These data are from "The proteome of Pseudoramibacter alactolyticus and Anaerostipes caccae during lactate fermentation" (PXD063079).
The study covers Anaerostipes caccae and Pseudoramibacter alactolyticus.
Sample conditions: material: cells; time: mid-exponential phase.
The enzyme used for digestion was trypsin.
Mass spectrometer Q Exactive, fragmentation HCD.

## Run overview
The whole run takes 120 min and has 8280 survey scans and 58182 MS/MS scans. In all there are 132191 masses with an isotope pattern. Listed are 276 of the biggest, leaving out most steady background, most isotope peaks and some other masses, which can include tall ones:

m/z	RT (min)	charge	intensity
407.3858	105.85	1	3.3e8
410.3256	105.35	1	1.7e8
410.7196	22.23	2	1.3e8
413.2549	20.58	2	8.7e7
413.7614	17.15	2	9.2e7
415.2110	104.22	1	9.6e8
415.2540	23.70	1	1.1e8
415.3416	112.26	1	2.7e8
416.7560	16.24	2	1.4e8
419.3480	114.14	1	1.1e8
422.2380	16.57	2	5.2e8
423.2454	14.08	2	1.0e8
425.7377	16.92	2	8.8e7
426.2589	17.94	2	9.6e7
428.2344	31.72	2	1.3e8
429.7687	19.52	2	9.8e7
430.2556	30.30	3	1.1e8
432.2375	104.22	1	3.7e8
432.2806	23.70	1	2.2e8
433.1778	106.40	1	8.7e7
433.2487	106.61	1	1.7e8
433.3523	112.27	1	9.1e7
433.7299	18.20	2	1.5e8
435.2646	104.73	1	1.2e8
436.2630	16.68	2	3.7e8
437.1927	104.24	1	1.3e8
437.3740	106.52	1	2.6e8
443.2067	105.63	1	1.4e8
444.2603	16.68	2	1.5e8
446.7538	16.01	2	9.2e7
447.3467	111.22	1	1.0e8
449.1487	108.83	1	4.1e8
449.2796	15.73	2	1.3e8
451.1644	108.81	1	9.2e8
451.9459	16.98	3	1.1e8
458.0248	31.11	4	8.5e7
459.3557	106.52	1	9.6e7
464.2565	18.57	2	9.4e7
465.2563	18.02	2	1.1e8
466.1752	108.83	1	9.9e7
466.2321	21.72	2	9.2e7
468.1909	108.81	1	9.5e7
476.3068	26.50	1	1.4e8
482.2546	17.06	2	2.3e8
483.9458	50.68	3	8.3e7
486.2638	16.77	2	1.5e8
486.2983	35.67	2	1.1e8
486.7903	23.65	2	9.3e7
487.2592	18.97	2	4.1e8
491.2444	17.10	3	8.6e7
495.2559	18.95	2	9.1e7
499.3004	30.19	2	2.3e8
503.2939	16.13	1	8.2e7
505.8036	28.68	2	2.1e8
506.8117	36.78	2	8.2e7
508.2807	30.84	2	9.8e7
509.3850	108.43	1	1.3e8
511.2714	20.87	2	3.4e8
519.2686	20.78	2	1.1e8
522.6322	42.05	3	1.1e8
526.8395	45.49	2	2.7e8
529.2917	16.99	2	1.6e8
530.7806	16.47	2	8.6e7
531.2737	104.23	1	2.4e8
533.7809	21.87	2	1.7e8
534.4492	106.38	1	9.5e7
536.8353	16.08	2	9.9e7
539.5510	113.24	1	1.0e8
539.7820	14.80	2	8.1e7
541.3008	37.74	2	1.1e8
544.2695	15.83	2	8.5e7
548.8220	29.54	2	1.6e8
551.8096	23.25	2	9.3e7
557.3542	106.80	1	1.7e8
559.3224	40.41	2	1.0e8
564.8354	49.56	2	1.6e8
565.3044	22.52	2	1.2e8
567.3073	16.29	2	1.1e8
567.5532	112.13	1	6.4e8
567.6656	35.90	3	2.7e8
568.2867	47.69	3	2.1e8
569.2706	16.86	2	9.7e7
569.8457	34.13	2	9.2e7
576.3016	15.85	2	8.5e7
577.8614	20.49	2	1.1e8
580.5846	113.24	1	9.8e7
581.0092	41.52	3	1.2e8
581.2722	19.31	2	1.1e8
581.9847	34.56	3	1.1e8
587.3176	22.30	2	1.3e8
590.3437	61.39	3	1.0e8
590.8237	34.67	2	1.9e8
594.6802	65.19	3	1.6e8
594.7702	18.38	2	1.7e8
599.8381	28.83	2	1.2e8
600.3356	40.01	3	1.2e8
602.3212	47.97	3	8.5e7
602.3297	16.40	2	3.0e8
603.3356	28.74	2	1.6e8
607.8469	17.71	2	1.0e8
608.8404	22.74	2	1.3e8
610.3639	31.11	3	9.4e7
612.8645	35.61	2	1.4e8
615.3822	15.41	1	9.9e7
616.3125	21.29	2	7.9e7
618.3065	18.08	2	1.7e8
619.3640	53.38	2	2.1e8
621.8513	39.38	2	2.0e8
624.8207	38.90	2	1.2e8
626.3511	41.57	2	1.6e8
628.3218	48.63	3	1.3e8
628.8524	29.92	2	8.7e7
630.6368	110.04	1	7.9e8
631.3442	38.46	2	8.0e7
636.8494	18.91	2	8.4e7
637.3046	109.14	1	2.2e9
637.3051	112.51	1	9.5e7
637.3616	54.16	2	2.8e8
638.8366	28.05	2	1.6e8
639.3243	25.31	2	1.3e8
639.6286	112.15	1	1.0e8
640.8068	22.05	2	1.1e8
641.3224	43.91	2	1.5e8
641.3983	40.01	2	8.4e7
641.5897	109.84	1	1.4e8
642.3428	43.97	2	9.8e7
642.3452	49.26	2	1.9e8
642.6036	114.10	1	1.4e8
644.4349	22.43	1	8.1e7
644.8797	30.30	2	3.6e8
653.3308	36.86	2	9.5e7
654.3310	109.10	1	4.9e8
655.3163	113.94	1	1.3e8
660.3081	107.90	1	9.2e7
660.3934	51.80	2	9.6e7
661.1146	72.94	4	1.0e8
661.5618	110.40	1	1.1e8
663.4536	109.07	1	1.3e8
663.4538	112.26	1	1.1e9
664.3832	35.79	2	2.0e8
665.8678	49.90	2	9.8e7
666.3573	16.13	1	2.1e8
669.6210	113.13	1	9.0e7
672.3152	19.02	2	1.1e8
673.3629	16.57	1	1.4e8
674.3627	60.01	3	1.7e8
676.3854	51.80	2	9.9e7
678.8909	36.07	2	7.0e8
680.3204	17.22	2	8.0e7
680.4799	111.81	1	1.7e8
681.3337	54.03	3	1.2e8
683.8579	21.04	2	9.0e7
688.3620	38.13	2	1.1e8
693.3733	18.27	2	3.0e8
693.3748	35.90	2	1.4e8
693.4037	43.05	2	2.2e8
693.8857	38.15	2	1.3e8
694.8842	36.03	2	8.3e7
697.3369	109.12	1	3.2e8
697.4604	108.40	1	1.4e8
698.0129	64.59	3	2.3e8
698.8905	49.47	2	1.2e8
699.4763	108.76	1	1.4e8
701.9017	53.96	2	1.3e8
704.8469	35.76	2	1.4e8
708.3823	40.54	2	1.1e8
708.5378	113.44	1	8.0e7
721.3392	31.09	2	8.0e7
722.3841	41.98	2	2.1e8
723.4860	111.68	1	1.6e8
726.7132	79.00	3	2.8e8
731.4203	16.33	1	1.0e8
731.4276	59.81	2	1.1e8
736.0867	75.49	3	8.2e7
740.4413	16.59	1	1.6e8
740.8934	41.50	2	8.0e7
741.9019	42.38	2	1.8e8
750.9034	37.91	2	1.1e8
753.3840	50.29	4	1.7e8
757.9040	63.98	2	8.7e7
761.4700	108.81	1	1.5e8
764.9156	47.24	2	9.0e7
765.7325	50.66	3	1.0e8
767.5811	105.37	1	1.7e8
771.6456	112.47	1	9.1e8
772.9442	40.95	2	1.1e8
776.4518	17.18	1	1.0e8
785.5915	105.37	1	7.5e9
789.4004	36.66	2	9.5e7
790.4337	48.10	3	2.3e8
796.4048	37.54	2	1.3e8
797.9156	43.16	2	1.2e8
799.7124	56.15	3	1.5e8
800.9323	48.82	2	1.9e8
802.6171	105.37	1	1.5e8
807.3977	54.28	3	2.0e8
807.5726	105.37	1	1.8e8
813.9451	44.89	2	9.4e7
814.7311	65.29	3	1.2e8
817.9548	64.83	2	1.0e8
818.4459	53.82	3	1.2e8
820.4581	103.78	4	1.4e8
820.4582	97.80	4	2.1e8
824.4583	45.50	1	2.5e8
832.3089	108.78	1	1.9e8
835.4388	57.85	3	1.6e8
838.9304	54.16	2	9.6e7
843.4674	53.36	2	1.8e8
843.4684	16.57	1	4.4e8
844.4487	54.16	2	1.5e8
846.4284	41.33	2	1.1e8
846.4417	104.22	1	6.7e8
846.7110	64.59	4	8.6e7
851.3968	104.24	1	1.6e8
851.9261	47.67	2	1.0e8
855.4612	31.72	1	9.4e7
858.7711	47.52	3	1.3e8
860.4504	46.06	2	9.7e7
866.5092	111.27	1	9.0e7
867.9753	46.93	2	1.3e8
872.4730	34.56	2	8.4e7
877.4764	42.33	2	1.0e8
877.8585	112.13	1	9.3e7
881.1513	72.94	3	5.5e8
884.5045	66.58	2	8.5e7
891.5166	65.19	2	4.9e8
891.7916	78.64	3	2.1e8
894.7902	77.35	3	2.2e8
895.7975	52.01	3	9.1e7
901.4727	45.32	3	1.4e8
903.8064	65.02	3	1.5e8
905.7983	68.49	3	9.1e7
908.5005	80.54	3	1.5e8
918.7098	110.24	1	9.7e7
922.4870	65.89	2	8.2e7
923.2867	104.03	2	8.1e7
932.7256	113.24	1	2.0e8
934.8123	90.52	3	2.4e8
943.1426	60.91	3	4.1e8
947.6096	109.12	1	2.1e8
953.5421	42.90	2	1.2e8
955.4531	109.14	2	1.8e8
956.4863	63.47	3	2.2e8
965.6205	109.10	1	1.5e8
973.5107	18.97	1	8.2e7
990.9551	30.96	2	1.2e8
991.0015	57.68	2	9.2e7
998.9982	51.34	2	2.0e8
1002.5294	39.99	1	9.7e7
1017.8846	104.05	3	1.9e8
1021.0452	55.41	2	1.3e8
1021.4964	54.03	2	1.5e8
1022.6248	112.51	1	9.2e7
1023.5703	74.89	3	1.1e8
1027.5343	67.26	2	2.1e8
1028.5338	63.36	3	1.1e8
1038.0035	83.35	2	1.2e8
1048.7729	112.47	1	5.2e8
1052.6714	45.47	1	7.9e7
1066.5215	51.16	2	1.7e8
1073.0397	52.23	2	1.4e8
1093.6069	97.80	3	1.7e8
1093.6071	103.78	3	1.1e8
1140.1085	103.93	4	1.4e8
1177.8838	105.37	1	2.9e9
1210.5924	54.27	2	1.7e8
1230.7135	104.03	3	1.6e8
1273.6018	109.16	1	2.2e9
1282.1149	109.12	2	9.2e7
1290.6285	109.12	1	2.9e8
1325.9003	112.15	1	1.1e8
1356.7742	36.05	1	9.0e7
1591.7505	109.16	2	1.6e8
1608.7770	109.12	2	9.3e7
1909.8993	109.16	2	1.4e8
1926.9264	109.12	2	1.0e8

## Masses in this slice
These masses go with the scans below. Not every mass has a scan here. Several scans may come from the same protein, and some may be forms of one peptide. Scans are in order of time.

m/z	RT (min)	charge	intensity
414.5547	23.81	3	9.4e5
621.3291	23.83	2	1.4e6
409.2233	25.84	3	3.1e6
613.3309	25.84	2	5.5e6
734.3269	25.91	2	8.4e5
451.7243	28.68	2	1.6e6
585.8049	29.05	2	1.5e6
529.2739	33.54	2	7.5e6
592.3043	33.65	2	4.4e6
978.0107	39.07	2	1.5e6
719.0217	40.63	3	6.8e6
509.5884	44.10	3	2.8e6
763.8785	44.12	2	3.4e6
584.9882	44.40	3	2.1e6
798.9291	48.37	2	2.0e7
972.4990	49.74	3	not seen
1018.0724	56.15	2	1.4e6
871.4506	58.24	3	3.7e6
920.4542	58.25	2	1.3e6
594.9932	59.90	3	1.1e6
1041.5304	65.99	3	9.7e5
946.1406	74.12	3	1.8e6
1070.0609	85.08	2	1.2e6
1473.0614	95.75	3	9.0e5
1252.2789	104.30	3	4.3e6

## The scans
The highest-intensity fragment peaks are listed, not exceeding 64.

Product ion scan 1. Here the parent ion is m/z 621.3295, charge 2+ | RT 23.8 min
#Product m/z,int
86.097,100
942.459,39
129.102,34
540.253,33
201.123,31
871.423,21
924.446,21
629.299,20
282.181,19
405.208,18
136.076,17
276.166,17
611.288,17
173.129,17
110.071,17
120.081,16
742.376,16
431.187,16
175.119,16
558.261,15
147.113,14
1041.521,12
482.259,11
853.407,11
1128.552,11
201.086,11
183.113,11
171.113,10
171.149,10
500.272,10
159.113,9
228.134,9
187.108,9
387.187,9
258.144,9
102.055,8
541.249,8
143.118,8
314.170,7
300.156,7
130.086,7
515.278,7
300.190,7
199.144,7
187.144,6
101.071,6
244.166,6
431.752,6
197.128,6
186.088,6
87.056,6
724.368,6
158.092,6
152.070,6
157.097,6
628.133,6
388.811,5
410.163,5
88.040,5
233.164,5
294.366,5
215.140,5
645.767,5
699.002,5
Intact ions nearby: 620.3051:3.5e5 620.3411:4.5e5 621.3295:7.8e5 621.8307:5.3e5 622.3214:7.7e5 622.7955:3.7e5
Interpreted peaks: {"y1 +R": 175.119, "y2 +T": 276.166, "y3 +E": 405.208, "y4 +H[+15.9949]": 558.261, "y5 +A": 629.299, "y6 +L": 742.376, "y7 +E": 871.423, "y8 +A": 942.459, "y9 +V": 1041.521, "y10 +S": 1128.552, "b2 +IS": 201.123, "b3 +V": 300.190, "b5 +AE": 500.272, "y1-NH3": 158.092, "y4-H2O": 540.253, "y5-H2O": 611.288, "y6-H2O": 724.368, "y7-H2O": 853.407, "y8-H2O": 924.446, "b2-H2O": 183.113, "b3-H2O": 282.181, "b5-H2O": 482.259, "a2": 173.129, "internal-VA-CO": 143.118, "internal-SV-CO": 159.113, "internal-VA": 171.113, "internal-SV": 187.108, "internal-AE": 201.086, "internal-SVA": 258.144, "internal-VAE": 300.156, "internal-AEL": 314.170, "internal-SVAE": 387.187, "imm. L/I": 86.097, "imm. E": 102.055, "imm. H": 110.071}
Likeliest peptide: ISVAELAH[+15.9949]ETR (prob. 90%)
Source protein: Rubredoxin (HMP0721_2223, E6MJN8)

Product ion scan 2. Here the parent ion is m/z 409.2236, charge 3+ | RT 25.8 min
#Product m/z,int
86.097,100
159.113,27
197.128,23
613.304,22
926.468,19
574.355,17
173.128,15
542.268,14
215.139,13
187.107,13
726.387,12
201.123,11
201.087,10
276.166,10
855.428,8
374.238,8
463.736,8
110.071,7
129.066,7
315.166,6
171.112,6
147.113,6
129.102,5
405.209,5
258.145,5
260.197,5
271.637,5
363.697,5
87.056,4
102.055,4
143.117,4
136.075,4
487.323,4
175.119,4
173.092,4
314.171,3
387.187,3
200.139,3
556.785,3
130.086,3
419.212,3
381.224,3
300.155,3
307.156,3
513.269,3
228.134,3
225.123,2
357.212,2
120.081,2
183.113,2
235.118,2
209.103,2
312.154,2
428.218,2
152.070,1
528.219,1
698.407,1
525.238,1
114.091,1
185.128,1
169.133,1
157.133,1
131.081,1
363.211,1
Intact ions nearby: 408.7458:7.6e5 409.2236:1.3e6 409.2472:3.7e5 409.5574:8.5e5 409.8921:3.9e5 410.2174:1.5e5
Relative to scan 1, the neutral mass is about 16.00 Da lighter. The peaks in common include that scan's b2, y1, y2 and y3. Shifted by that mass: scan 1's y4 to 542.268, y5 to 613.304, y6 to 726.387, y7 to 855.428, y8 to 926.468.
Interpreted peaks: {"y1 +R": 175.119, "y2 +T": 276.166, "y3 +E": 405.209, "y4 +H": 542.268, "y4++": 271.637, "y5 +A": 613.304, "y5++": 307.156, "y6 +L": 726.387, "y6++": 363.697, "y7 +E": 855.428, "y7++": 428.218, "y8 +A": 926.468, "y8++": 463.736, "y9++ +V": 513.269, "y10++ +S": 556.785, "b2 +IS": 201.123, "y4-NH3": 525.238, "y7-H2O++": 419.212, "b2-H2O": 183.113, "a2": 173.128, "internal-VA-CO": 143.117, "internal-LA-CO": 157.133, "internal-SV-CO": 159.113, "internal-VA": 171.112, "internal-AE-CO": 173.092, "internal-LA": 185.128, "internal-SV": 187.107, "internal-AE": 201.087, "internal-AH": 209.103, "internal-SVA": 258.145, "internal-VAE": 300.155, "internal-AEL": 314.171, "internal-SVAE": 387.187, "imm. L/I": 86.097, "imm. E": 102.055, "imm. H": 110.071}
Likeliest peptide: ISVAELAHETR (prob. 99%)
Source protein: Rubredoxin (HMP0721_2223, E6MJN8)

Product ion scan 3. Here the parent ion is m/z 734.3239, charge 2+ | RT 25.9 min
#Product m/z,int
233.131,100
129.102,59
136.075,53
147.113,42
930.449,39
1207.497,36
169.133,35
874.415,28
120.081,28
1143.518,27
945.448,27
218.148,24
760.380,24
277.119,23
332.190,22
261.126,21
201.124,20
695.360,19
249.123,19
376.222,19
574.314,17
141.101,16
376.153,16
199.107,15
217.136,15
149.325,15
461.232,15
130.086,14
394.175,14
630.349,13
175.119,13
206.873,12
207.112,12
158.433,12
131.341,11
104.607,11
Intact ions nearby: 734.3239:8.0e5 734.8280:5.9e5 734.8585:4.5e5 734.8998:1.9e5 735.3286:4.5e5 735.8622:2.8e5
Interpreted peaks: {"y1 +K": 147.113, "y2 +A": 218.148, "y3 +N": 332.190, "y4 +E": 461.232, "y5 +I": 574.314, "y7 +GE": 760.380, "y8 +N": 874.415, "y9 +A": 945.448, "y11 +DM[+15.9949]": 1207.497, "b2 +M[+15.9949]I": 261.126, "b3 +D": 376.153, "y1-H2O": 129.102, "y1-NH3": 130.086, "y2-NH3": 201.124, "y11-CH4SO": 1143.518, "a2": 233.131}
Likeliest peptide: M[+15.9949]IDM[+15.9949]ANGEIENAK (prob. 99%)
Source protein: Thymidine kinase (HMP0721_0805, E6MFP4)

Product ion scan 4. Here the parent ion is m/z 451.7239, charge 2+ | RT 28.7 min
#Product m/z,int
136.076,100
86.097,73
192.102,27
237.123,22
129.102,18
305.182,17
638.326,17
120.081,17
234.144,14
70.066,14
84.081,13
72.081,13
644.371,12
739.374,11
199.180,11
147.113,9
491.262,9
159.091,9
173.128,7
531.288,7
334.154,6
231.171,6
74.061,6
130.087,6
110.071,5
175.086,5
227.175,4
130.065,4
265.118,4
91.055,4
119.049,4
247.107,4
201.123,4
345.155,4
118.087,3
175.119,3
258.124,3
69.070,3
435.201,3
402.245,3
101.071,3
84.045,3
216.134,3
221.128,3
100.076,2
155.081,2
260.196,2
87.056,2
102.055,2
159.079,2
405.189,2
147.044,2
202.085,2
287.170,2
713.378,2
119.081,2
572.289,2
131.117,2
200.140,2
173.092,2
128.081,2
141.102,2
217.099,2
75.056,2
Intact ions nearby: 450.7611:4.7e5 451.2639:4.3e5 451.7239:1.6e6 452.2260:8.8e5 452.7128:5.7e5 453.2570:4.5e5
Interpreted peaks: {"y1 +K": 147.113, "y2 +S": 234.144, "y3 +A": 305.182, "y4 +W": 491.262, "y5 +F": 638.326, "y6 +T": 739.374, "b2 +YT": 265.118, "y1-H2O": 129.102, "y1-NH3": 130.087, "y2-H2O": 216.134, "y3-H2O": 287.170, "b2-H2O": 247.107, "a2": 237.123, "internal-WA": 258.124, "internal-FW": 334.154, "internal-WAS": 345.155, "internal-FWA": 405.189, "internal-TFW": 435.201, "imm. T": 74.061, "imm. K-NH3": 84.081, "imm. F": 120.081, "imm. Y": 136.076, "imm. W": 159.091}
Likeliest peptide: YTFWASK (prob. 99%)
Source protein: Rubredoxin (HMP0721_2223, E6MJN8)

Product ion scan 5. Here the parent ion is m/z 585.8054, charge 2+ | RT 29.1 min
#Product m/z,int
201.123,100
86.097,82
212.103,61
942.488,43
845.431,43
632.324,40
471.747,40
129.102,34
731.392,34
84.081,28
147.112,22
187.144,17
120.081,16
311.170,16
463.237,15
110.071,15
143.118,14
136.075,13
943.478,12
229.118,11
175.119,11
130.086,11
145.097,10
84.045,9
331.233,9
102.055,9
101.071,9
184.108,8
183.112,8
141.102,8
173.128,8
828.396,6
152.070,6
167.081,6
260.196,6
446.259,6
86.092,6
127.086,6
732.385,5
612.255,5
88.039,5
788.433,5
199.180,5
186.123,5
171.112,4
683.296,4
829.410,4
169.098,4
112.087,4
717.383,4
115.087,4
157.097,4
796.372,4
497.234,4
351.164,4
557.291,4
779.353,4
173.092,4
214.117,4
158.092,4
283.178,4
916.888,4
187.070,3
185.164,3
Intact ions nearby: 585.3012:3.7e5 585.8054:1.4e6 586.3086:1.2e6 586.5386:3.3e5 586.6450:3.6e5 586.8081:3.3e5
Interpreted peaks: {"y1 +K": 147.112, "y2 +L": 260.196, "y3 +A": 331.233, "y4 +D": 446.259, "y6 +GE": 632.324, "y7 +V": 731.392, "y8 +N": 845.431, "y9 +P": 942.488, "y9++": 471.747, "b2 +DI": 229.118, "y1-H2O": 129.102, "y1-NH3": 130.086, "y5-H2O": 557.291, "y9-NH3++": 463.237, "a1": 88.039, "a2": 201.123, "internal-VG": 157.097, "internal-PN-CO": 184.108, "internal-NV-CO": 186.123, "internal-GE": 187.070, "internal-PN": 212.103, "internal-NV": 214.117, "internal-PNV": 311.170, "internal-PNVGE": 497.234, "imm. E-H2O": 84.045, "imm. K-NH3": 84.081, "imm. L/I": 86.097, "imm. E": 102.055}
Likeliest peptide: DIPNVGEDALK (prob. 99%)
Source protein: DNA-directed RNA polymerase subunit beta (rpoB, E6MHM9)

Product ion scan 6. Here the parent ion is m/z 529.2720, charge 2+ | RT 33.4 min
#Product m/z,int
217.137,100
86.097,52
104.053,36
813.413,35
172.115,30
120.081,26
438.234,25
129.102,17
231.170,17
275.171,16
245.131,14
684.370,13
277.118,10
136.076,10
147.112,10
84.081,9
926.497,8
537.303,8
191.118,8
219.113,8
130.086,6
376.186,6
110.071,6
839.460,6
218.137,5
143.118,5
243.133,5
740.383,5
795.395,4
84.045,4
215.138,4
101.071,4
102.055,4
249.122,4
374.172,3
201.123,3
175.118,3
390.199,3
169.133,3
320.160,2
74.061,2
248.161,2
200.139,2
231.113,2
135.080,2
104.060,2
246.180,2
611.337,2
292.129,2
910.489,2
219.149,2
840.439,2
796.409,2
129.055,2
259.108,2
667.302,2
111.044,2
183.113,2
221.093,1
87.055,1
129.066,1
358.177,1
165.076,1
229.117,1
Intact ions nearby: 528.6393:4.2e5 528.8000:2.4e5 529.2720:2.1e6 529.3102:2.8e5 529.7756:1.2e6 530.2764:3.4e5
Interpreted peaks: {"y1 +K": 147.112, "y3 +GA": 275.171, "y4 +Y": 438.234, "y5 +V": 537.303, "y6 +F": 684.370, "y7 +E": 813.413, "y8 +I": 926.497, "b2 +MI": 245.131, "b3 +E": 374.172, "y1-H2O": 129.102, "y1-NH3": 130.086, "y2-H2O": 200.139, "y2-NH3": 201.123, "y7-H2O": 795.395, "a2": 217.137, "internal-GA-CO": 101.071, "internal-GA": 129.066, "internal-IE-CO": 215.138, "internal-YG": 221.093, "internal-IE": 243.133, "internal-EF-CO": 249.122, "internal-EF-H2O": 259.108, "internal-EF": 277.118, "internal-YGA": 292.129, "internal-VYG": 320.160, "internal-EFV-H2O": 358.177, "internal-EFV": 376.186, "internal-IEF": 390.199, "imm. E-H2O": 84.045, "imm. K-NH3": 84.081, "imm. L/I": 86.097, "imm. E": 102.055, "imm. M": 104.053, "imm. F": 120.081, "imm. Y": 136.076}
Likeliest peptide: MIEFVYGAK (prob. 99%)
Source protein: Thymidine kinase (HMP0721_0805, E6MFP4)

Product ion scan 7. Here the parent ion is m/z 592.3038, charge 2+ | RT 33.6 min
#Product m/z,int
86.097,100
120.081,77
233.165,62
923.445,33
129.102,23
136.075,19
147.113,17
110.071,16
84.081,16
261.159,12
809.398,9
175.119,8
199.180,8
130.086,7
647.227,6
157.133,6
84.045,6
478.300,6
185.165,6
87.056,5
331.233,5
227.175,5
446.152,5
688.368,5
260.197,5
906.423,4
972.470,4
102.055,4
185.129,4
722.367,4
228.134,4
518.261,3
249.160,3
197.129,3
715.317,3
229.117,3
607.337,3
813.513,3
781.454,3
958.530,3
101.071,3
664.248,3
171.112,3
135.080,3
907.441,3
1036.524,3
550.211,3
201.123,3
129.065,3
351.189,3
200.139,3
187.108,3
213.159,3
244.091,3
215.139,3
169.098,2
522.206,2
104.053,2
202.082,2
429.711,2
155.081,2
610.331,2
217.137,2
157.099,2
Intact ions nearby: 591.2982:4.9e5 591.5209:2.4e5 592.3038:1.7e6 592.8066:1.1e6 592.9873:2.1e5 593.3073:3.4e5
Interpreted peaks: {"y1 +K": 147.113, "y2 +I": 260.197, "y3 +A": 331.233, "y4 +F": 478.300, "y5 +E": 607.337, "y6 +D": 722.367, "y7 +S": 809.398, "y8 +N": 923.445, "y9 +I": 1036.524, "b2 +FI": 261.159, "y1-H2O": 129.102, "y1-NH3": 130.086, "y8-NH3": 906.423, "a2": 233.165, "internal-AI-CO": 157.133, "internal-AI": 185.129, "internal-IN-CO": 200.139, "internal-NS": 202.082, "internal-IN": 228.134, "internal-NSDE": 446.152, "imm. E-H2O": 84.045, "imm. K-NH3": 84.081, "imm. L/I": 86.097, "imm. N": 87.056, "imm. E": 102.055, "imm. F": 120.081}
Likeliest peptide: FINSDEFAIK (prob. 99%)
Source protein: Thymidine kinase (HMP0721_0805, E6MFP4)

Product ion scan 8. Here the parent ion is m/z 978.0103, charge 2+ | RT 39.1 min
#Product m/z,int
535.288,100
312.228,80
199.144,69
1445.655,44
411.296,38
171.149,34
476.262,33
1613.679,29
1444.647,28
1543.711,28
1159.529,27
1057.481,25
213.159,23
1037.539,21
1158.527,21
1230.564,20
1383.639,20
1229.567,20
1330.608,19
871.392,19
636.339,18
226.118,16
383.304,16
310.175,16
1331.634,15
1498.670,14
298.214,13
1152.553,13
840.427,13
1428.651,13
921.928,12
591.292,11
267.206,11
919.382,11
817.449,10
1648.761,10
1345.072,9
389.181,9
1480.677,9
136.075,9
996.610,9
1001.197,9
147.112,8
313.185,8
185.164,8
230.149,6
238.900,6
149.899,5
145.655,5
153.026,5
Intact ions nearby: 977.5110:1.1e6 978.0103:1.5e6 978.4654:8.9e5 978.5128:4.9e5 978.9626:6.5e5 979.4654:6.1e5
Interpreted peaks: {"y1 +K": 147.112, "y2 +Y": 310.175, "y4 +PQ": 535.288, "y5 +T": 636.339, "y7 +GF": 840.427, "y9 +GC[+57.0215]": 1057.481, "y10 +T": 1158.527, "y11 +A": 1229.567, "y12 +T": 1330.608, "y13 +N": 1444.647, "y14 +V": 1543.711, "b2 +VV": 199.144, "b3 +L": 312.228, "b4 +V": 411.296, "a2": 171.149, "a4": 383.304, "internal-VL-CO": 185.164, "internal-VL": 213.159, "internal-PQ": 226.118, "internal-VVN": 313.185, "internal-PQY": 389.181, "imm. Y": 136.075, "y10 13C": 1159.529, "y11 13C": 1230.564, "y13 13C": 1445.655}
Likeliest peptide: VVLVVNTATGC[+57.0215]GFTPQYK at M+1 (prob. 99%)
Source protein: Glutathione peroxidase (HMP0721_0481, E6MEP8)

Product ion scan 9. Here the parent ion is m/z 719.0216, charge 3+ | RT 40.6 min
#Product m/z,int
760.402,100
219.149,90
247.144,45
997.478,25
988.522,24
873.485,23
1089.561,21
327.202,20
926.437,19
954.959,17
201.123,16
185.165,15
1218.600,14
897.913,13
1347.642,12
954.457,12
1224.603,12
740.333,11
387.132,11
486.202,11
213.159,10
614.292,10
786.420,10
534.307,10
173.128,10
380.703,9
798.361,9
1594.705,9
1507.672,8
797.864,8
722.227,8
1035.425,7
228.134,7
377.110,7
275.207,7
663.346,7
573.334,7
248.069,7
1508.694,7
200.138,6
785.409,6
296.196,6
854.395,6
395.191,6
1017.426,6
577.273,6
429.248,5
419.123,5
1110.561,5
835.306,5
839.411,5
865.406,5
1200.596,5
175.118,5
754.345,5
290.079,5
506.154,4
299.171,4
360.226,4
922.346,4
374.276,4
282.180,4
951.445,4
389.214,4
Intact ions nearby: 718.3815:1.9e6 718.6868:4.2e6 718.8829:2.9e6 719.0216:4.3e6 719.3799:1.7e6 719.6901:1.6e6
Interpreted peaks: {"y2 +KK": 275.207, "y3 +V": 374.276, "y4 +C[+57.0215]": 534.307, "y5 +E": 663.346, "y6 +P": 760.402, "y6++": 380.703, "y7 +I": 873.485, "y9 +TD": 1089.561, "y10 +E": 1218.600, "y11 +E": 1347.642, "y12 +C[+57.0215]": 1507.672, "y12++": 754.345, "y13 +S": 1594.705, "y13++": 797.864, "y14++ +L": 854.395, "y15++ +S": 897.913, "y16++ +L": 954.457, "b2 +FV": 247.144, "b3 +L": 360.226, "y10-H2O": 1200.596, "b4-H2O": 429.248, "a2": 219.149, "internal-LS-CO": 173.128, "internal-VL-CO": 185.165, "internal-LS": 201.123, "internal-VL": 213.159, "internal-SC[+57.0215]": 248.069, "internal-C[+57.0215]E": 290.079, "internal-SC[+57.0215]E": 377.110, "internal-PEC[+57.0215]": 387.132, "internal-C[+57.0215]EE": 419.123, "internal-PEC[+57.0215]V": 486.202, "internal-SC[+57.0215]EE": 506.154, "internal-PEC[+57.0215]VK": 614.292, "y13++ 13C": 798.361, "y16++ 13C": 954.959}
Likeliest peptide: FVLSLSC[+57.0215]EETDIPEC[+57.0215]VKK at M+1 (prob. 99%)
Source protein: Thymidine kinase (HMP0721_0805, E6MFP4)

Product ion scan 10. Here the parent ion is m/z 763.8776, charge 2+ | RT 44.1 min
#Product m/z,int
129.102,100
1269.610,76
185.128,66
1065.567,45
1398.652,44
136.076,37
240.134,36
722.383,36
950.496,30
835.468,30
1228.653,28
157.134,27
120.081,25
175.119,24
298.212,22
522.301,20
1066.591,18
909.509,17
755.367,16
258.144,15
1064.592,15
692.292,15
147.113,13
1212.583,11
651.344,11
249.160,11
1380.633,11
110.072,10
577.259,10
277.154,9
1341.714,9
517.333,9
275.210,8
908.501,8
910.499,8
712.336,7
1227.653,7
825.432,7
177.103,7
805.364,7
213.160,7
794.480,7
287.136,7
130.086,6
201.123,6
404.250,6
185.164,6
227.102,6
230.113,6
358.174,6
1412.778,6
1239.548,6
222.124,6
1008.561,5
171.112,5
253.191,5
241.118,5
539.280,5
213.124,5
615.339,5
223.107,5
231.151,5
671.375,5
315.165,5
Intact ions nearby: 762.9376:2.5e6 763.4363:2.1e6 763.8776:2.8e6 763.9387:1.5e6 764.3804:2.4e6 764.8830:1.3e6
Interpreted peaks: {"y1 +R": 175.119, "y4 +SFI": 522.301, "y5 +E": 651.344, "y6 +A": 722.383, "y7 +I": 835.468, "y8 +D": 950.496, "y10 +FD": 1212.583, "y11 +G": 1269.610, "y12 +E": 1398.652, "b2 +KE": 258.144, "b3 +G": 315.165, "b5 +FD": 577.259, "b6 +D": 692.292, "b7 +I": 805.364, "b11": 1239.548, "y12-H2O": 1380.633, "b2-H2O": 240.134, "b2-NH3": 241.118, "parent-NH3++": 755.367, "imm. F": 120.081}
Likeliest peptide: KEGFDDIAESFIR (prob. 99%)
Source protein: Rubredoxin (HMP0721_2223, E6MJN8)
Likely also present: IALYGVDYLIEKK, 2+, precursor 762.94. Ions: y1 147.113, b2 185.128, y2 275.210, b3 298.212, y3 404.250, y4 517.333, y7 908.501, y9 1064.592, y10 1227.653

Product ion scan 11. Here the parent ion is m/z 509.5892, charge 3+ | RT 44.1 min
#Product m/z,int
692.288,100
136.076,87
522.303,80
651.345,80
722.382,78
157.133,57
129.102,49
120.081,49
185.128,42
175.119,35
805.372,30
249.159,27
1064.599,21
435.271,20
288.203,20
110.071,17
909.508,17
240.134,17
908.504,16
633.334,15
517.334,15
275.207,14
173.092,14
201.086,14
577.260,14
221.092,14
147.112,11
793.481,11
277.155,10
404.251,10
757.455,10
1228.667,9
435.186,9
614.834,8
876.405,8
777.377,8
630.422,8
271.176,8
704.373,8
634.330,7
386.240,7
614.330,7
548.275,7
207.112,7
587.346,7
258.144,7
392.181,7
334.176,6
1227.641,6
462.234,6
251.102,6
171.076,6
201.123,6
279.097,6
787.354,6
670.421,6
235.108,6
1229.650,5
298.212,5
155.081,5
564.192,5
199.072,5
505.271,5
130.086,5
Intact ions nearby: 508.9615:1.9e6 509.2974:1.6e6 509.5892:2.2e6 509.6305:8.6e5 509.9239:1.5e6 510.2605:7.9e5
The same neutral mass as scan 10, at another charge and at about the same time. Recurring here: scan 10's b2, b5, b6, b7, y1, y4, y5 and y6.
Interpreted peaks: {"y1 +R": 175.119, "y2 +I": 288.203, "y3 +F": 435.271, "y4 +S": 522.303, "y5 +E": 651.345, "y6 +A": 722.382, "b2 +KE": 258.144, "b4 +GF": 462.234, "b5 +D": 577.260, "b6 +D": 692.288, "b7 +I": 805.372, "b8 +A": 876.405, "y2-NH3": 271.176, "y5-H2O": 633.334, "y6-H2O": 704.373, "b2-H2O": 240.134, "b7-H2O": 787.354, "a7": 777.377, "internal-AE-CO": 173.092, "internal-AE": 201.086, "internal-SF-CO": 207.112, "internal-SF": 235.108, "internal-AESF": 435.186, "imm. F": 120.081}
Likeliest peptide: KEGFDDIAESFIR (prob. 99%)
Source protein: Rubredoxin (HMP0721_2223, E6MJN8)
Likely also present: IALYGVDYLIEKK, 3+, precursor 508.96. Ions: y1 147.112, b2 185.128, y2 275.207, b3 298.212, y3 404.251, y4 517.334, y5 630.422, y6 793.481, y7 908.504, y9 1064.599

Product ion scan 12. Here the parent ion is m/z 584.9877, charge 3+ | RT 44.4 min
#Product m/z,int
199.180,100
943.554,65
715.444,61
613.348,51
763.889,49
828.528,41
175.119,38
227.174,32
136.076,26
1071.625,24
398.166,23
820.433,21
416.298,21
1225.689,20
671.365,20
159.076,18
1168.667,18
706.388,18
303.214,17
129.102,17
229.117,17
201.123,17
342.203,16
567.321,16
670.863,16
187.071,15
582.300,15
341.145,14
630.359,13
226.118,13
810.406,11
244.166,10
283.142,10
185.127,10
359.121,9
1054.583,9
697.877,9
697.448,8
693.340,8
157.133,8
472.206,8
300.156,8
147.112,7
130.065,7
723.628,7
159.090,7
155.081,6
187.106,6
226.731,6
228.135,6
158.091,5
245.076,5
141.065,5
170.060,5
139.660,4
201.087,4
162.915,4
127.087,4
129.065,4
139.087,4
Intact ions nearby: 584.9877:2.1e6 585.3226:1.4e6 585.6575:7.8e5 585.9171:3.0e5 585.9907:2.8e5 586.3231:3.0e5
Interpreted peaks: {"y1 +R": 175.119, "y2 +K": 303.214, "y3 +L": 416.298, "y6 +EGL": 715.444, "y7 +I": 828.528, "y8 +D": 943.554, "y9 +Q": 1071.625, "y10 +P": 1168.667, "y11 +G": 1225.689, "y11++": 613.348, "y12++ +D": 670.863, "y13++ +A": 706.388, "y14++ +D": 763.889, "y15++ +L": 820.433, "b2 +IL": 227.174, "b3 +D": 342.203, "b8": 810.406, "y1-NH3": 158.091, "y9-NH3": 1054.583, "y13-NH3++": 697.877, "a2": 199.180, "internal-GP-CO": 127.087, "internal-GP": 155.081, "internal-DA-CO": 159.076, "internal-DA": 187.071, "internal-LD-CO": 201.123, "internal-PQ": 226.118, "internal-LD": 229.117, "internal-GPQ": 283.142, "internal-LDA": 300.156, "internal-PQD": 341.145, "internal-DADG": 359.121, "internal-DGPQ": 398.166, "y12++ 13C": 671.365}
Likeliest peptide: ILDADGPQDIEGLLKR (prob. 99%)
Source protein: Thymidine kinase (HMP0721_0805, E6MFP4)

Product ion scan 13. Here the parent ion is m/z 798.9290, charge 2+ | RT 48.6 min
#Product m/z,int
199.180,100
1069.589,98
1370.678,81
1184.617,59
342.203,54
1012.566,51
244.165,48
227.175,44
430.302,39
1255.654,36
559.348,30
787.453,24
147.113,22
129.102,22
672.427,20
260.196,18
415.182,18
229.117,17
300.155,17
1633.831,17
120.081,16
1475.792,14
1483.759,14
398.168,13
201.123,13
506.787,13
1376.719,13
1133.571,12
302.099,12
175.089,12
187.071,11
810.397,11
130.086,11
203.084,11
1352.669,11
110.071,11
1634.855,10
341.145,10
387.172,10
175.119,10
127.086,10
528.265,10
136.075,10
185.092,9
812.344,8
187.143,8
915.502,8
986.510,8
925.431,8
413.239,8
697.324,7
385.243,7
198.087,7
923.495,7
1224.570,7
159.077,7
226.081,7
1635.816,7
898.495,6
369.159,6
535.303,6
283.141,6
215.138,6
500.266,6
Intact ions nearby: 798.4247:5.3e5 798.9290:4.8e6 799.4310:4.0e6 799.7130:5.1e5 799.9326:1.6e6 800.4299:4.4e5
Against scan 12, this peptide measures about 156.10 Da lighter. Recurring here: scan 12's b2, b3 and b8. Shifted by that mass: scan 12's y2 to 147.113 (y1 here), y3 to 260.196 (y2 here), y6 to 559.348 (y5 here), y7 to 672.427 (y6 here), y8 to 787.453 (y7 here).
Interpreted peaks: {"y1 +K": 147.113, "y2 +L": 260.196, "y4 +GL": 430.302, "y5 +E": 559.348, "y6 +I": 672.427, "y7 +D": 787.453, "y9 +PQ": 1012.566, "y9++": 506.787, "y10 +G": 1069.589, "y10++": 535.303, "y11 +D": 1184.617, "y12 +A": 1255.654, "y13 +D": 1370.678, "y14 +L": 1483.759, "b2 +IL": 227.175, "b3 +D": 342.203, "b4 +A": 413.239, "b5 +D": 528.265, "b8 +GPQ": 810.397, "b9 +D": 925.431, "b12 +IEG": 1224.570, "y1-H2O": 129.102, "y1-NH3": 130.086, "y8-NH3": 898.495, "y13-H2O": 1352.669, "a2": 199.180, "a4": 385.243, "internal-DA-CO": 159.077, "internal-DA": 187.071, "internal-LD-CO": 201.123, "internal-LD": 229.117, "internal-GPQ": 283.141, "internal-LDA": 300.155, "internal-DAD": 302.099, "internal-PQD": 341.145, "internal-DGPQ": 398.168, "internal-LDAD": 415.182}
Likeliest peptide: ILDADGPQDIEGLLK (prob. 99%)
Source protein: Thymidine kinase (HMP0721_0805, E6MFP4)

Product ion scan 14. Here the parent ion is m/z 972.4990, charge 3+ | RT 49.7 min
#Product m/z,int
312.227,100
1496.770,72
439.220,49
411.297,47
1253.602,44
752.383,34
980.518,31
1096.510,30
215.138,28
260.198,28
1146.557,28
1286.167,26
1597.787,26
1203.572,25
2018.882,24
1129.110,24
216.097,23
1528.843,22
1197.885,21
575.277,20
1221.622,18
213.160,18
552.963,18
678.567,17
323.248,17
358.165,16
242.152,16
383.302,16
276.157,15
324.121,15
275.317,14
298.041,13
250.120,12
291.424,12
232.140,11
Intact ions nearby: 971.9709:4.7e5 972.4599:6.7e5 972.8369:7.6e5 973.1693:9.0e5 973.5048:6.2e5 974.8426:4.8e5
Interpreted peaks: {"y2 +EK": 276.157, "y3 +Y": 439.220, "y6 +EAI": 752.383, "y12": 1496.770, "y20++": 1146.557, "y21++ +N": 1203.572, "b3 +VVL": 312.227, "b4 +V": 411.297, "a4": 383.302, "internal-VL": 213.160, "internal-NT": 216.097, "internal-DIE": 358.165}
Likeliest peptide: VVLVVNTATGC[+57.0215]GFTPQYKDIEAIYEK (prob. 90%)
Source protein: Glutathione peroxidase (HMP0721_0481, E6MEP8)

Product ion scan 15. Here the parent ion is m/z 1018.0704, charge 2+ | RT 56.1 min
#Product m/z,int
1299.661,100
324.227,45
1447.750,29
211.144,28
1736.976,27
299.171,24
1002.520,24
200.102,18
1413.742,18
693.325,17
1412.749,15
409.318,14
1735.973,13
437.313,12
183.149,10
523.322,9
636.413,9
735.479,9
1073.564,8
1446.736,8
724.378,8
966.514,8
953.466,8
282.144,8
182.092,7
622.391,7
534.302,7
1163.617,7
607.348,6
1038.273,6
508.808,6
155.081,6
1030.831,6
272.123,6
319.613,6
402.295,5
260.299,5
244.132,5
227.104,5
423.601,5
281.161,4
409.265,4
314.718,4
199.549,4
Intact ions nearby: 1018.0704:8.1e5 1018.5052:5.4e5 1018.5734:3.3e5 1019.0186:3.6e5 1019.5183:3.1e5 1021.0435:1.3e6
Interpreted peaks: {"y7": 693.325, "y10 +PLV": 1002.520, "y11 +A": 1073.564, "y13 +PE": 1299.661, "y14 +I": 1412.749, "y17 +PLL": 1735.973, "b2 +QA": 200.102, "b3 +V": 299.171, "b6 +PLL": 622.391, "b7 +I": 735.479, "b2-H2O": 182.092, "b3-H2O": 281.161, "b3-NH3": 282.144, "internal-PL-CO": 183.149, "internal-PL": 211.144, "internal-PE": 227.104, "internal-PLL": 324.227, "internal-PLLI": 437.313, "internal-PEAPLV": 607.348, "y14 13C": 1413.742, "y17 13C": 1736.976}
Likeliest peptide: QAVPLLIPEAPLVGTGMEAK at M+1 (prob. 90%)
Source protein: DNA-directed RNA polymerase subunit beta (rpoB, E6MHM9)

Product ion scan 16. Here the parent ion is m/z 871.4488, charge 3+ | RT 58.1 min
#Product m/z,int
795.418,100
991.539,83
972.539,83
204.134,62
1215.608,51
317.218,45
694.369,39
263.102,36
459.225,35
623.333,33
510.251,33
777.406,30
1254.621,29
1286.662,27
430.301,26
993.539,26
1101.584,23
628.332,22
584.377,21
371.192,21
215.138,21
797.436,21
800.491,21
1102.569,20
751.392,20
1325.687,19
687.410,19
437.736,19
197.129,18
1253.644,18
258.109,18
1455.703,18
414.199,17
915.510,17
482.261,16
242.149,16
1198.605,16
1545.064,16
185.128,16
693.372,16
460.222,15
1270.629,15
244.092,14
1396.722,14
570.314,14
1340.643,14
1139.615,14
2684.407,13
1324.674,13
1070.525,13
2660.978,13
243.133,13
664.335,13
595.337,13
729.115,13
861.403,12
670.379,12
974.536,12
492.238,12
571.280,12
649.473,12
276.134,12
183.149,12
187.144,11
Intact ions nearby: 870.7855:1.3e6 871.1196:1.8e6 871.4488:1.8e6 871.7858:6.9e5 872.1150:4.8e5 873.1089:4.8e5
Interpreted peaks: {"y2 +GK": 204.134, "y3 +L": 317.218, "y4 +L": 430.301, "y6 +QE": 687.410, "y7 +I": 800.491, "y8 +D": 915.510, "y9 +G": 972.539, "y10 +E": 1101.584, "y11 +N": 1215.608, "y12 +A": 1286.662, "b2 +AL": 185.128, "b3 +G": 242.149, "b5 +MH": 510.251, "b6 +I": 623.333, "b7 +A": 694.369, "b8 +T": 795.418, "b10 +PV": 991.539, "b12 +FD": 1253.644, "b13 +A": 1324.674, "y6-NH3": 670.379, "y11-NH3": 1198.605, "y13-NH3": 1340.643, "y14-NH3": 1455.703, "b5-H2O": 492.238, "b8-H2O": 777.406, "b9-H2O++": 437.736, "a6": 595.337, "internal-PV": 197.129, "internal-EL-CO": 215.138, "internal-EL": 243.133, "internal-NE": 244.092, "internal-QE": 258.109, "internal-FD": 263.102, "internal-IQE": 371.192, "internal-GDIQ": 414.199, "internal-PVFD": 459.225, "b13 13C": 1325.687}
Likeliest peptide: ALGMHIATPVFDAANEGDIQELLGK at M+2 (prob. 99%)
Source protein: DNA-directed RNA polymerase subunit beta (rpoB, E6MHM9)

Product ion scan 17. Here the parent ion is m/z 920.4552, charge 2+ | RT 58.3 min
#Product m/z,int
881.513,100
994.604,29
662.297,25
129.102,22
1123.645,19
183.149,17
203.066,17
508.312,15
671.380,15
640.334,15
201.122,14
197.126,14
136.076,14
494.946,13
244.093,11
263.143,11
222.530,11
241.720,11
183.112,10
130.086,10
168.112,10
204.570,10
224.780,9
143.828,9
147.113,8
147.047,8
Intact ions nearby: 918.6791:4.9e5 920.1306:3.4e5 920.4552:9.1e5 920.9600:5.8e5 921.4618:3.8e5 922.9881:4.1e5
Interpreted peaks: {"y1 +K": 147.113, "y4 +TFL": 508.312, "y5 +Y": 671.380, "y7 +PI": 881.513, "y8 +L": 994.604, "y9 +E": 1123.645, "b2 +SD": 203.066, "y1-H2O": 129.102, "y1-NH3": 130.086, "internal-EN": 244.093, "imm. Y": 136.076}
Likeliest peptide: SDVN[+0.9840]GENELPIYTFLK (prob. 65%) / SDVNGEN[+0.9840]ELPIYTFLK (prob. 20%)
Source protein: Glutathione peroxidase (HMP0721_0481, E6MEP8)

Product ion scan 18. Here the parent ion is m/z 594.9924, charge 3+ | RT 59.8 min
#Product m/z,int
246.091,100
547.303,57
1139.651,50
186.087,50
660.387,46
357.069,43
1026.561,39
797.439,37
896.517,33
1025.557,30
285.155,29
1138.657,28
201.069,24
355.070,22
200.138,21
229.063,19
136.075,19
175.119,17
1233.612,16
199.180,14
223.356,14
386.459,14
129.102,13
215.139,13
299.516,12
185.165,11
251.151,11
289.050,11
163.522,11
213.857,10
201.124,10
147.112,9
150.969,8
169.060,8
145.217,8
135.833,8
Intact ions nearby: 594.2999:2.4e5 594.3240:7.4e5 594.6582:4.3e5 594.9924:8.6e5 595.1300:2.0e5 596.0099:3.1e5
Interpreted peaks: {"y1 +R": 175.119, "y5": 547.303, "y6 +L": 660.387, "y7 +H": 797.439, "y8 +V": 896.517, "y9 +E": 1025.557, "b2 +MN": 246.091, "b2-NH3": 229.063, "internal-GQ": 186.087, "internal-HL": 251.151, "internal-NIG": 285.155, "y9 13C": 1026.561}
Likeliest peptide: MNIGQVLEVHLGMALR at M+2 (prob. 99%)
Source protein: DNA-directed RNA polymerase subunit beta (rpoB, E6MHM9)

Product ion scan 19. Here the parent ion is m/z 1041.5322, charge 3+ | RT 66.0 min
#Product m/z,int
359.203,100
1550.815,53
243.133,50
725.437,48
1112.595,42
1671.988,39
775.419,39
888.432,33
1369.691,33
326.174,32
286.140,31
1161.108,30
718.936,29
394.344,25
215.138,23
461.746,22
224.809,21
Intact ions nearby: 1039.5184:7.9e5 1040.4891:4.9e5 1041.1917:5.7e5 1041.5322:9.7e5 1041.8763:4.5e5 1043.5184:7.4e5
Interpreted peaks: {"y3 +PSR": 359.203, "y7": 725.437, "y10 +C[+57.0215]LN": 1112.595, "y14": 1550.815, "internal-LPD": 326.174}
Likeliest peptide: ILPQEDM[+15.9949]PFLPDGTPLDIC[+57.0215]LNPLGVPSR at M+2 (prob. 45%)
Source protein: DNA-directed RNA polymerase subunit beta (rpoB, E6MHM9), if the peptide is right

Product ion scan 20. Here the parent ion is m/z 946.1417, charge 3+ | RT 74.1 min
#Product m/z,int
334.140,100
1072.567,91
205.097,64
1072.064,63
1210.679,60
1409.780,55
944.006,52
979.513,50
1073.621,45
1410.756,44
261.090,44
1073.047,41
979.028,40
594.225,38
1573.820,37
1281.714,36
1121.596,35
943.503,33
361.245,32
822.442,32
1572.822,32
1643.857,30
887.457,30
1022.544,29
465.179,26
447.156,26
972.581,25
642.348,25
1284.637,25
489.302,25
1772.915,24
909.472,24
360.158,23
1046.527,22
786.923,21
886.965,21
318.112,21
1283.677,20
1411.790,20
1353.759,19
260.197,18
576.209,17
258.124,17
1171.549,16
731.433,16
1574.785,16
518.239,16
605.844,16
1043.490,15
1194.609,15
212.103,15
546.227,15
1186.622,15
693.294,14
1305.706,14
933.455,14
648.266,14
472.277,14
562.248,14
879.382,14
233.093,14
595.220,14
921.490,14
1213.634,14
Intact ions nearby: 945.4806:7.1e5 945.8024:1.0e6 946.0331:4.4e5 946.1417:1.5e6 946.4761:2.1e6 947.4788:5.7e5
Interpreted peaks: {"y2 +IK": 260.197, "y3 +T": 361.245, "y4 +Q": 489.302, "y6 +EI": 731.433, "y8 +LQ": 972.581, "y9 +T": 1073.621, "y10 +H": 1210.679, "y10++": 605.844, "y11 +A": 1281.714, "y13 +GA": 1409.780, "y14 +Y": 1572.822, "y14++": 786.923, "y15 +A": 1643.857, "y15++": 822.442, "y16 +E": 1772.915, "y16++": 886.965, "y17++ +L": 943.503, "y18++ +A": 979.028, "y19++ +W": 1072.064, "y20++ +V": 1121.596, "b2 +FG": 205.097, "b3 +E": 334.140, "b4 +M": 465.179, "b5 +E": 594.225, "b6 +V": 693.294, "b7 +W": 879.382, "y4-NH3": 472.277, "b5-H2O": 576.209, "internal-WA": 258.124, "internal-EM": 261.090, "internal-GEM": 318.112, "internal-MEV": 360.158, "internal-GEME": 447.156, "y17++ 13C": 944.006, "y19++ 13C": 1072.567, "y14 13C": 1573.820}
Likeliest peptide: FGEMEVWALEAYGAAHTLQEIQTIK at M+1 (prob. 99%)
Source protein: DNA-directed RNA polymerase subunit beta (rpoB, E6MHM9)

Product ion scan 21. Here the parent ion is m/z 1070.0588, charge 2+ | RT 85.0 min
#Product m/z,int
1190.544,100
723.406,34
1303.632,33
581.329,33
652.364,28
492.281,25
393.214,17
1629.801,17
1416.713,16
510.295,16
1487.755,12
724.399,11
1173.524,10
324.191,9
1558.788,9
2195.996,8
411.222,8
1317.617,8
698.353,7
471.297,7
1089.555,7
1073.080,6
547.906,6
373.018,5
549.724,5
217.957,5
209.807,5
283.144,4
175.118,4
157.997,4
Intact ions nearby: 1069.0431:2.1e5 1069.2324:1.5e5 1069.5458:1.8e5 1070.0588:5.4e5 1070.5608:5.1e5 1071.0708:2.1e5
Interpreted peaks: {"y1 +R": 175.118, "y10": 1190.544, "y11 +I": 1303.632, "y12 +L": 1416.713, "y13 +A": 1487.755, "y14 +A": 1558.788, "y15 +A": 1629.801, "b3 +[-17.0265]-QVI": 324.191, "b4 +S": 411.222, "b5 +V": 510.295, "b6 +A": 581.329, "b7 +A": 652.364, "b8 +A": 723.406, "y10-NH3": 1173.524, "b4-H2O": 393.214, "b5-H2O": 492.281, "internal-LIPF": 471.297}
Likeliest peptide: [-17.0265]-QVISVAAALIPFLENDDANR (prob. 90%)
Source protein: DNA-directed RNA polymerase subunit beta (rpoB, E6MHM9)

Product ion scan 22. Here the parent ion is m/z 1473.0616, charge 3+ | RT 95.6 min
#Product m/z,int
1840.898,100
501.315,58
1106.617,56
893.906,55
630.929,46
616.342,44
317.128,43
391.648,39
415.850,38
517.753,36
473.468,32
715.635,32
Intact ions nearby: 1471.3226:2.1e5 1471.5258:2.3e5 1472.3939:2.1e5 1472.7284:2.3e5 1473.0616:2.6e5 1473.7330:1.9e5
Interpreted peaks: {"y4": 501.315, "y5 +D": 616.342, "y9": 1106.617, "y16": 1840.898, "internal-C[+57.0215]GV": 317.128}
Likeliest peptide: FINSDEFAIKGEAELYGFIC[+57.0215]GVIGGNYDIDTIYIDNVLR at M+3 (prob. 55%) / FIN[+0.9840]SDEFAIKGEAELYGFIC[+57.0215]GVIGGNYDIDTIYIDNVLR at M+2 (prob. 5%)
A deamidated peptide is hard to tell from a heavier isotope of the unmodified one.
Source protein: Thymidine kinase (HMP0721_0805, E6MFP4), if the peptide is right

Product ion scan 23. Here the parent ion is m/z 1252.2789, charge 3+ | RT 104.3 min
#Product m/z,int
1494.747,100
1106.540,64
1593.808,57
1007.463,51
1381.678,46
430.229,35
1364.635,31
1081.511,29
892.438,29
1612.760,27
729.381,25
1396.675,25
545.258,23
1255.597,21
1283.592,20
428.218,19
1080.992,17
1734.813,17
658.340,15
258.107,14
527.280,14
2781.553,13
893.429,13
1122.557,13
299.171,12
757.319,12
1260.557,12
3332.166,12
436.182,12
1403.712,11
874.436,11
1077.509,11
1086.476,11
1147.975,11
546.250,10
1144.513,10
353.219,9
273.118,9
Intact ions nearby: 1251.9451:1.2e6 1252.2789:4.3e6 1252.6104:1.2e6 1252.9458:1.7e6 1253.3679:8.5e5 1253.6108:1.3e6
Interpreted peaks: {"y4": 430.229, "y5 +D": 545.258, "y6 +I": 658.340, "y7 +A": 729.381, "y8 +Y": 892.438, "y9 +D": 1007.463, "y10 +V": 1106.540, "y12 +QF": 1381.678, "y13 +L": 1494.747, "y14 +V": 1593.808, "b3 +GLQ": 299.171, "b4 +E": 428.218, "b5 +V": 527.280, "b11": 1283.592, "b12 +I": 1396.675, "b14 +TD": 1612.760, "b19++": 1080.992, "y8-H2O": 874.436, "y12-NH3": 1364.635, "a11": 1255.597, "internal-QE": 258.107, "internal-TGN": 273.118, "internal-YTGN": 436.182}
Likeliest peptide: GLQEVFDDIHEITDYTGNLVLQFVDYAIDGEPK at M+1 (prob. 95%)
Source protein: DNA-directed RNA polymerase subunit beta (rpoB, E6MHM9)

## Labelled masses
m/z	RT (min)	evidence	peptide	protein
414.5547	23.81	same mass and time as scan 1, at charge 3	ISVAELAH[+15.9949]ETR	Rubredoxin (E6MJN8)
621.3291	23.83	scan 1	ISVAELAH[+15.9949]ETR	Rubredoxin (E6MJN8)
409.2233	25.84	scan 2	ISVAELAHETR	Rubredoxin (E6MJN8)
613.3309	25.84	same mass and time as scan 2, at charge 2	ISVAELAHETR	Rubredoxin (E6MJN8)
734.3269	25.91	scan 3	M[+15.9949]IDM[+15.9949]ANGEIENAK	Thymidine kinase (E6MFP4)
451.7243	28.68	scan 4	YTFWASK	Rubredoxin (E6MJN8)
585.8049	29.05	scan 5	DIPNVGEDALK	rpoB
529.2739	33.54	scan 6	MIEFVYGAK	Thymidine kinase (E6MFP4)
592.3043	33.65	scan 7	FINSDEFAIK	Thymidine kinase (E6MFP4)
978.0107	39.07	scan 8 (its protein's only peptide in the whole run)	VVLVVNTATGC[+57.0215]GFTPQYK at M+1	Glutathione peroxidase (E6MEP8) (rests on one peptide)
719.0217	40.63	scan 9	FVLSLSC[+57.0215]EETDIPEC[+57.0215]VKK at M+1	Thymidine kinase (E6MFP4)
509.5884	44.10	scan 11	KEGFDDIAESFIR	Rubredoxin (E6MJN8)
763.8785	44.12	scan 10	KEGFDDIAESFIR	Rubredoxin (E6MJN8)
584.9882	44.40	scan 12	ILDADGPQDIEGLLKR	Thymidine kinase (E6MFP4)
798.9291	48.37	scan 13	ILDADGPQDIEGLLK	Thymidine kinase (E6MFP4)
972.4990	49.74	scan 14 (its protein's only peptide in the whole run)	VVLVVNTATGC[+57.0215]GFTPQYKDIEAIYEK	Glutathione peroxidase (E6MEP8) (rests on one peptide)
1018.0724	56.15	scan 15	QAVPLLIPEAPLVGTGMEAK at M+1	rpoB
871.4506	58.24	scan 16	ALGMHIATPVFDAANEGDIQELLGK at M+2	rpoB
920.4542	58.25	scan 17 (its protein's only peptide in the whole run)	SDVN[+0.9840]GENELPIYTFLK (uncertain)	Glutathione peroxidase (E6MEP8) (rests on one peptide)
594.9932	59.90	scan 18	MNIGQVLEVHLGMALR at M+2	rpoB
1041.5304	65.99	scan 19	ILPQEDM[+15.9949]PFLPDGTPLDIC[+57.0215]LNPLGVPSR at M+2 (only a guess)	rpoB, if the peptide is right
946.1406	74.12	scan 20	FGEMEVWALEAYGAAHTLQEIQTIK at M+1	rpoB
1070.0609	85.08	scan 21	[-17.0265]-QVISVAAALIPFLENDDANR	rpoB
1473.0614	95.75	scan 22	FINSDEFAIKGEAELYGFIC[+57.0215]GVIGGNYDIDTIYIDNVLR at M+3 (uncertain)	Thymidine kinase (E6MFP4), if the peptide is right
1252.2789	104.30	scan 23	GLQEVFDDIHEITDYTGNLVLQFVDYAIDGEPK at M+1	rpoB

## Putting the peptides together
- Scans 1, 2, 4, 10 and 11: 3 peptides of Rubredoxin (HMP0721_2223, E6MJN8). These scans cover residues 27-33 and 119-142 of its 200 residues.
- Scans 3, 6, 7, 9, 12 and 13: 6 peptides of Thymidine kinase (HMP0721_0805, E6MFP4). These scans cover residues 1-9, 17-29, 51-60, 90-105 and 117-134 of its 136 residues. Scan 22 may belong here too.
- Scans 5, 15, 16, 18, 20, 21 and 23: 7 peptides of DNA-directed RNA polymerase subunit beta (rpoB, E6MHM9). These scans cover residues 44-76, 647-666, 676-695, 835-845, 990-1030 and 1099-1123 of its 1260 residues. Scan 19 may belong here too.
- Scans 8, 14 and 17: 3 peptides of Glutathione peroxidase (HMP0721_0481, E6MEP8). These scans cover residues 45-70 and 115-130 of its 200 residues.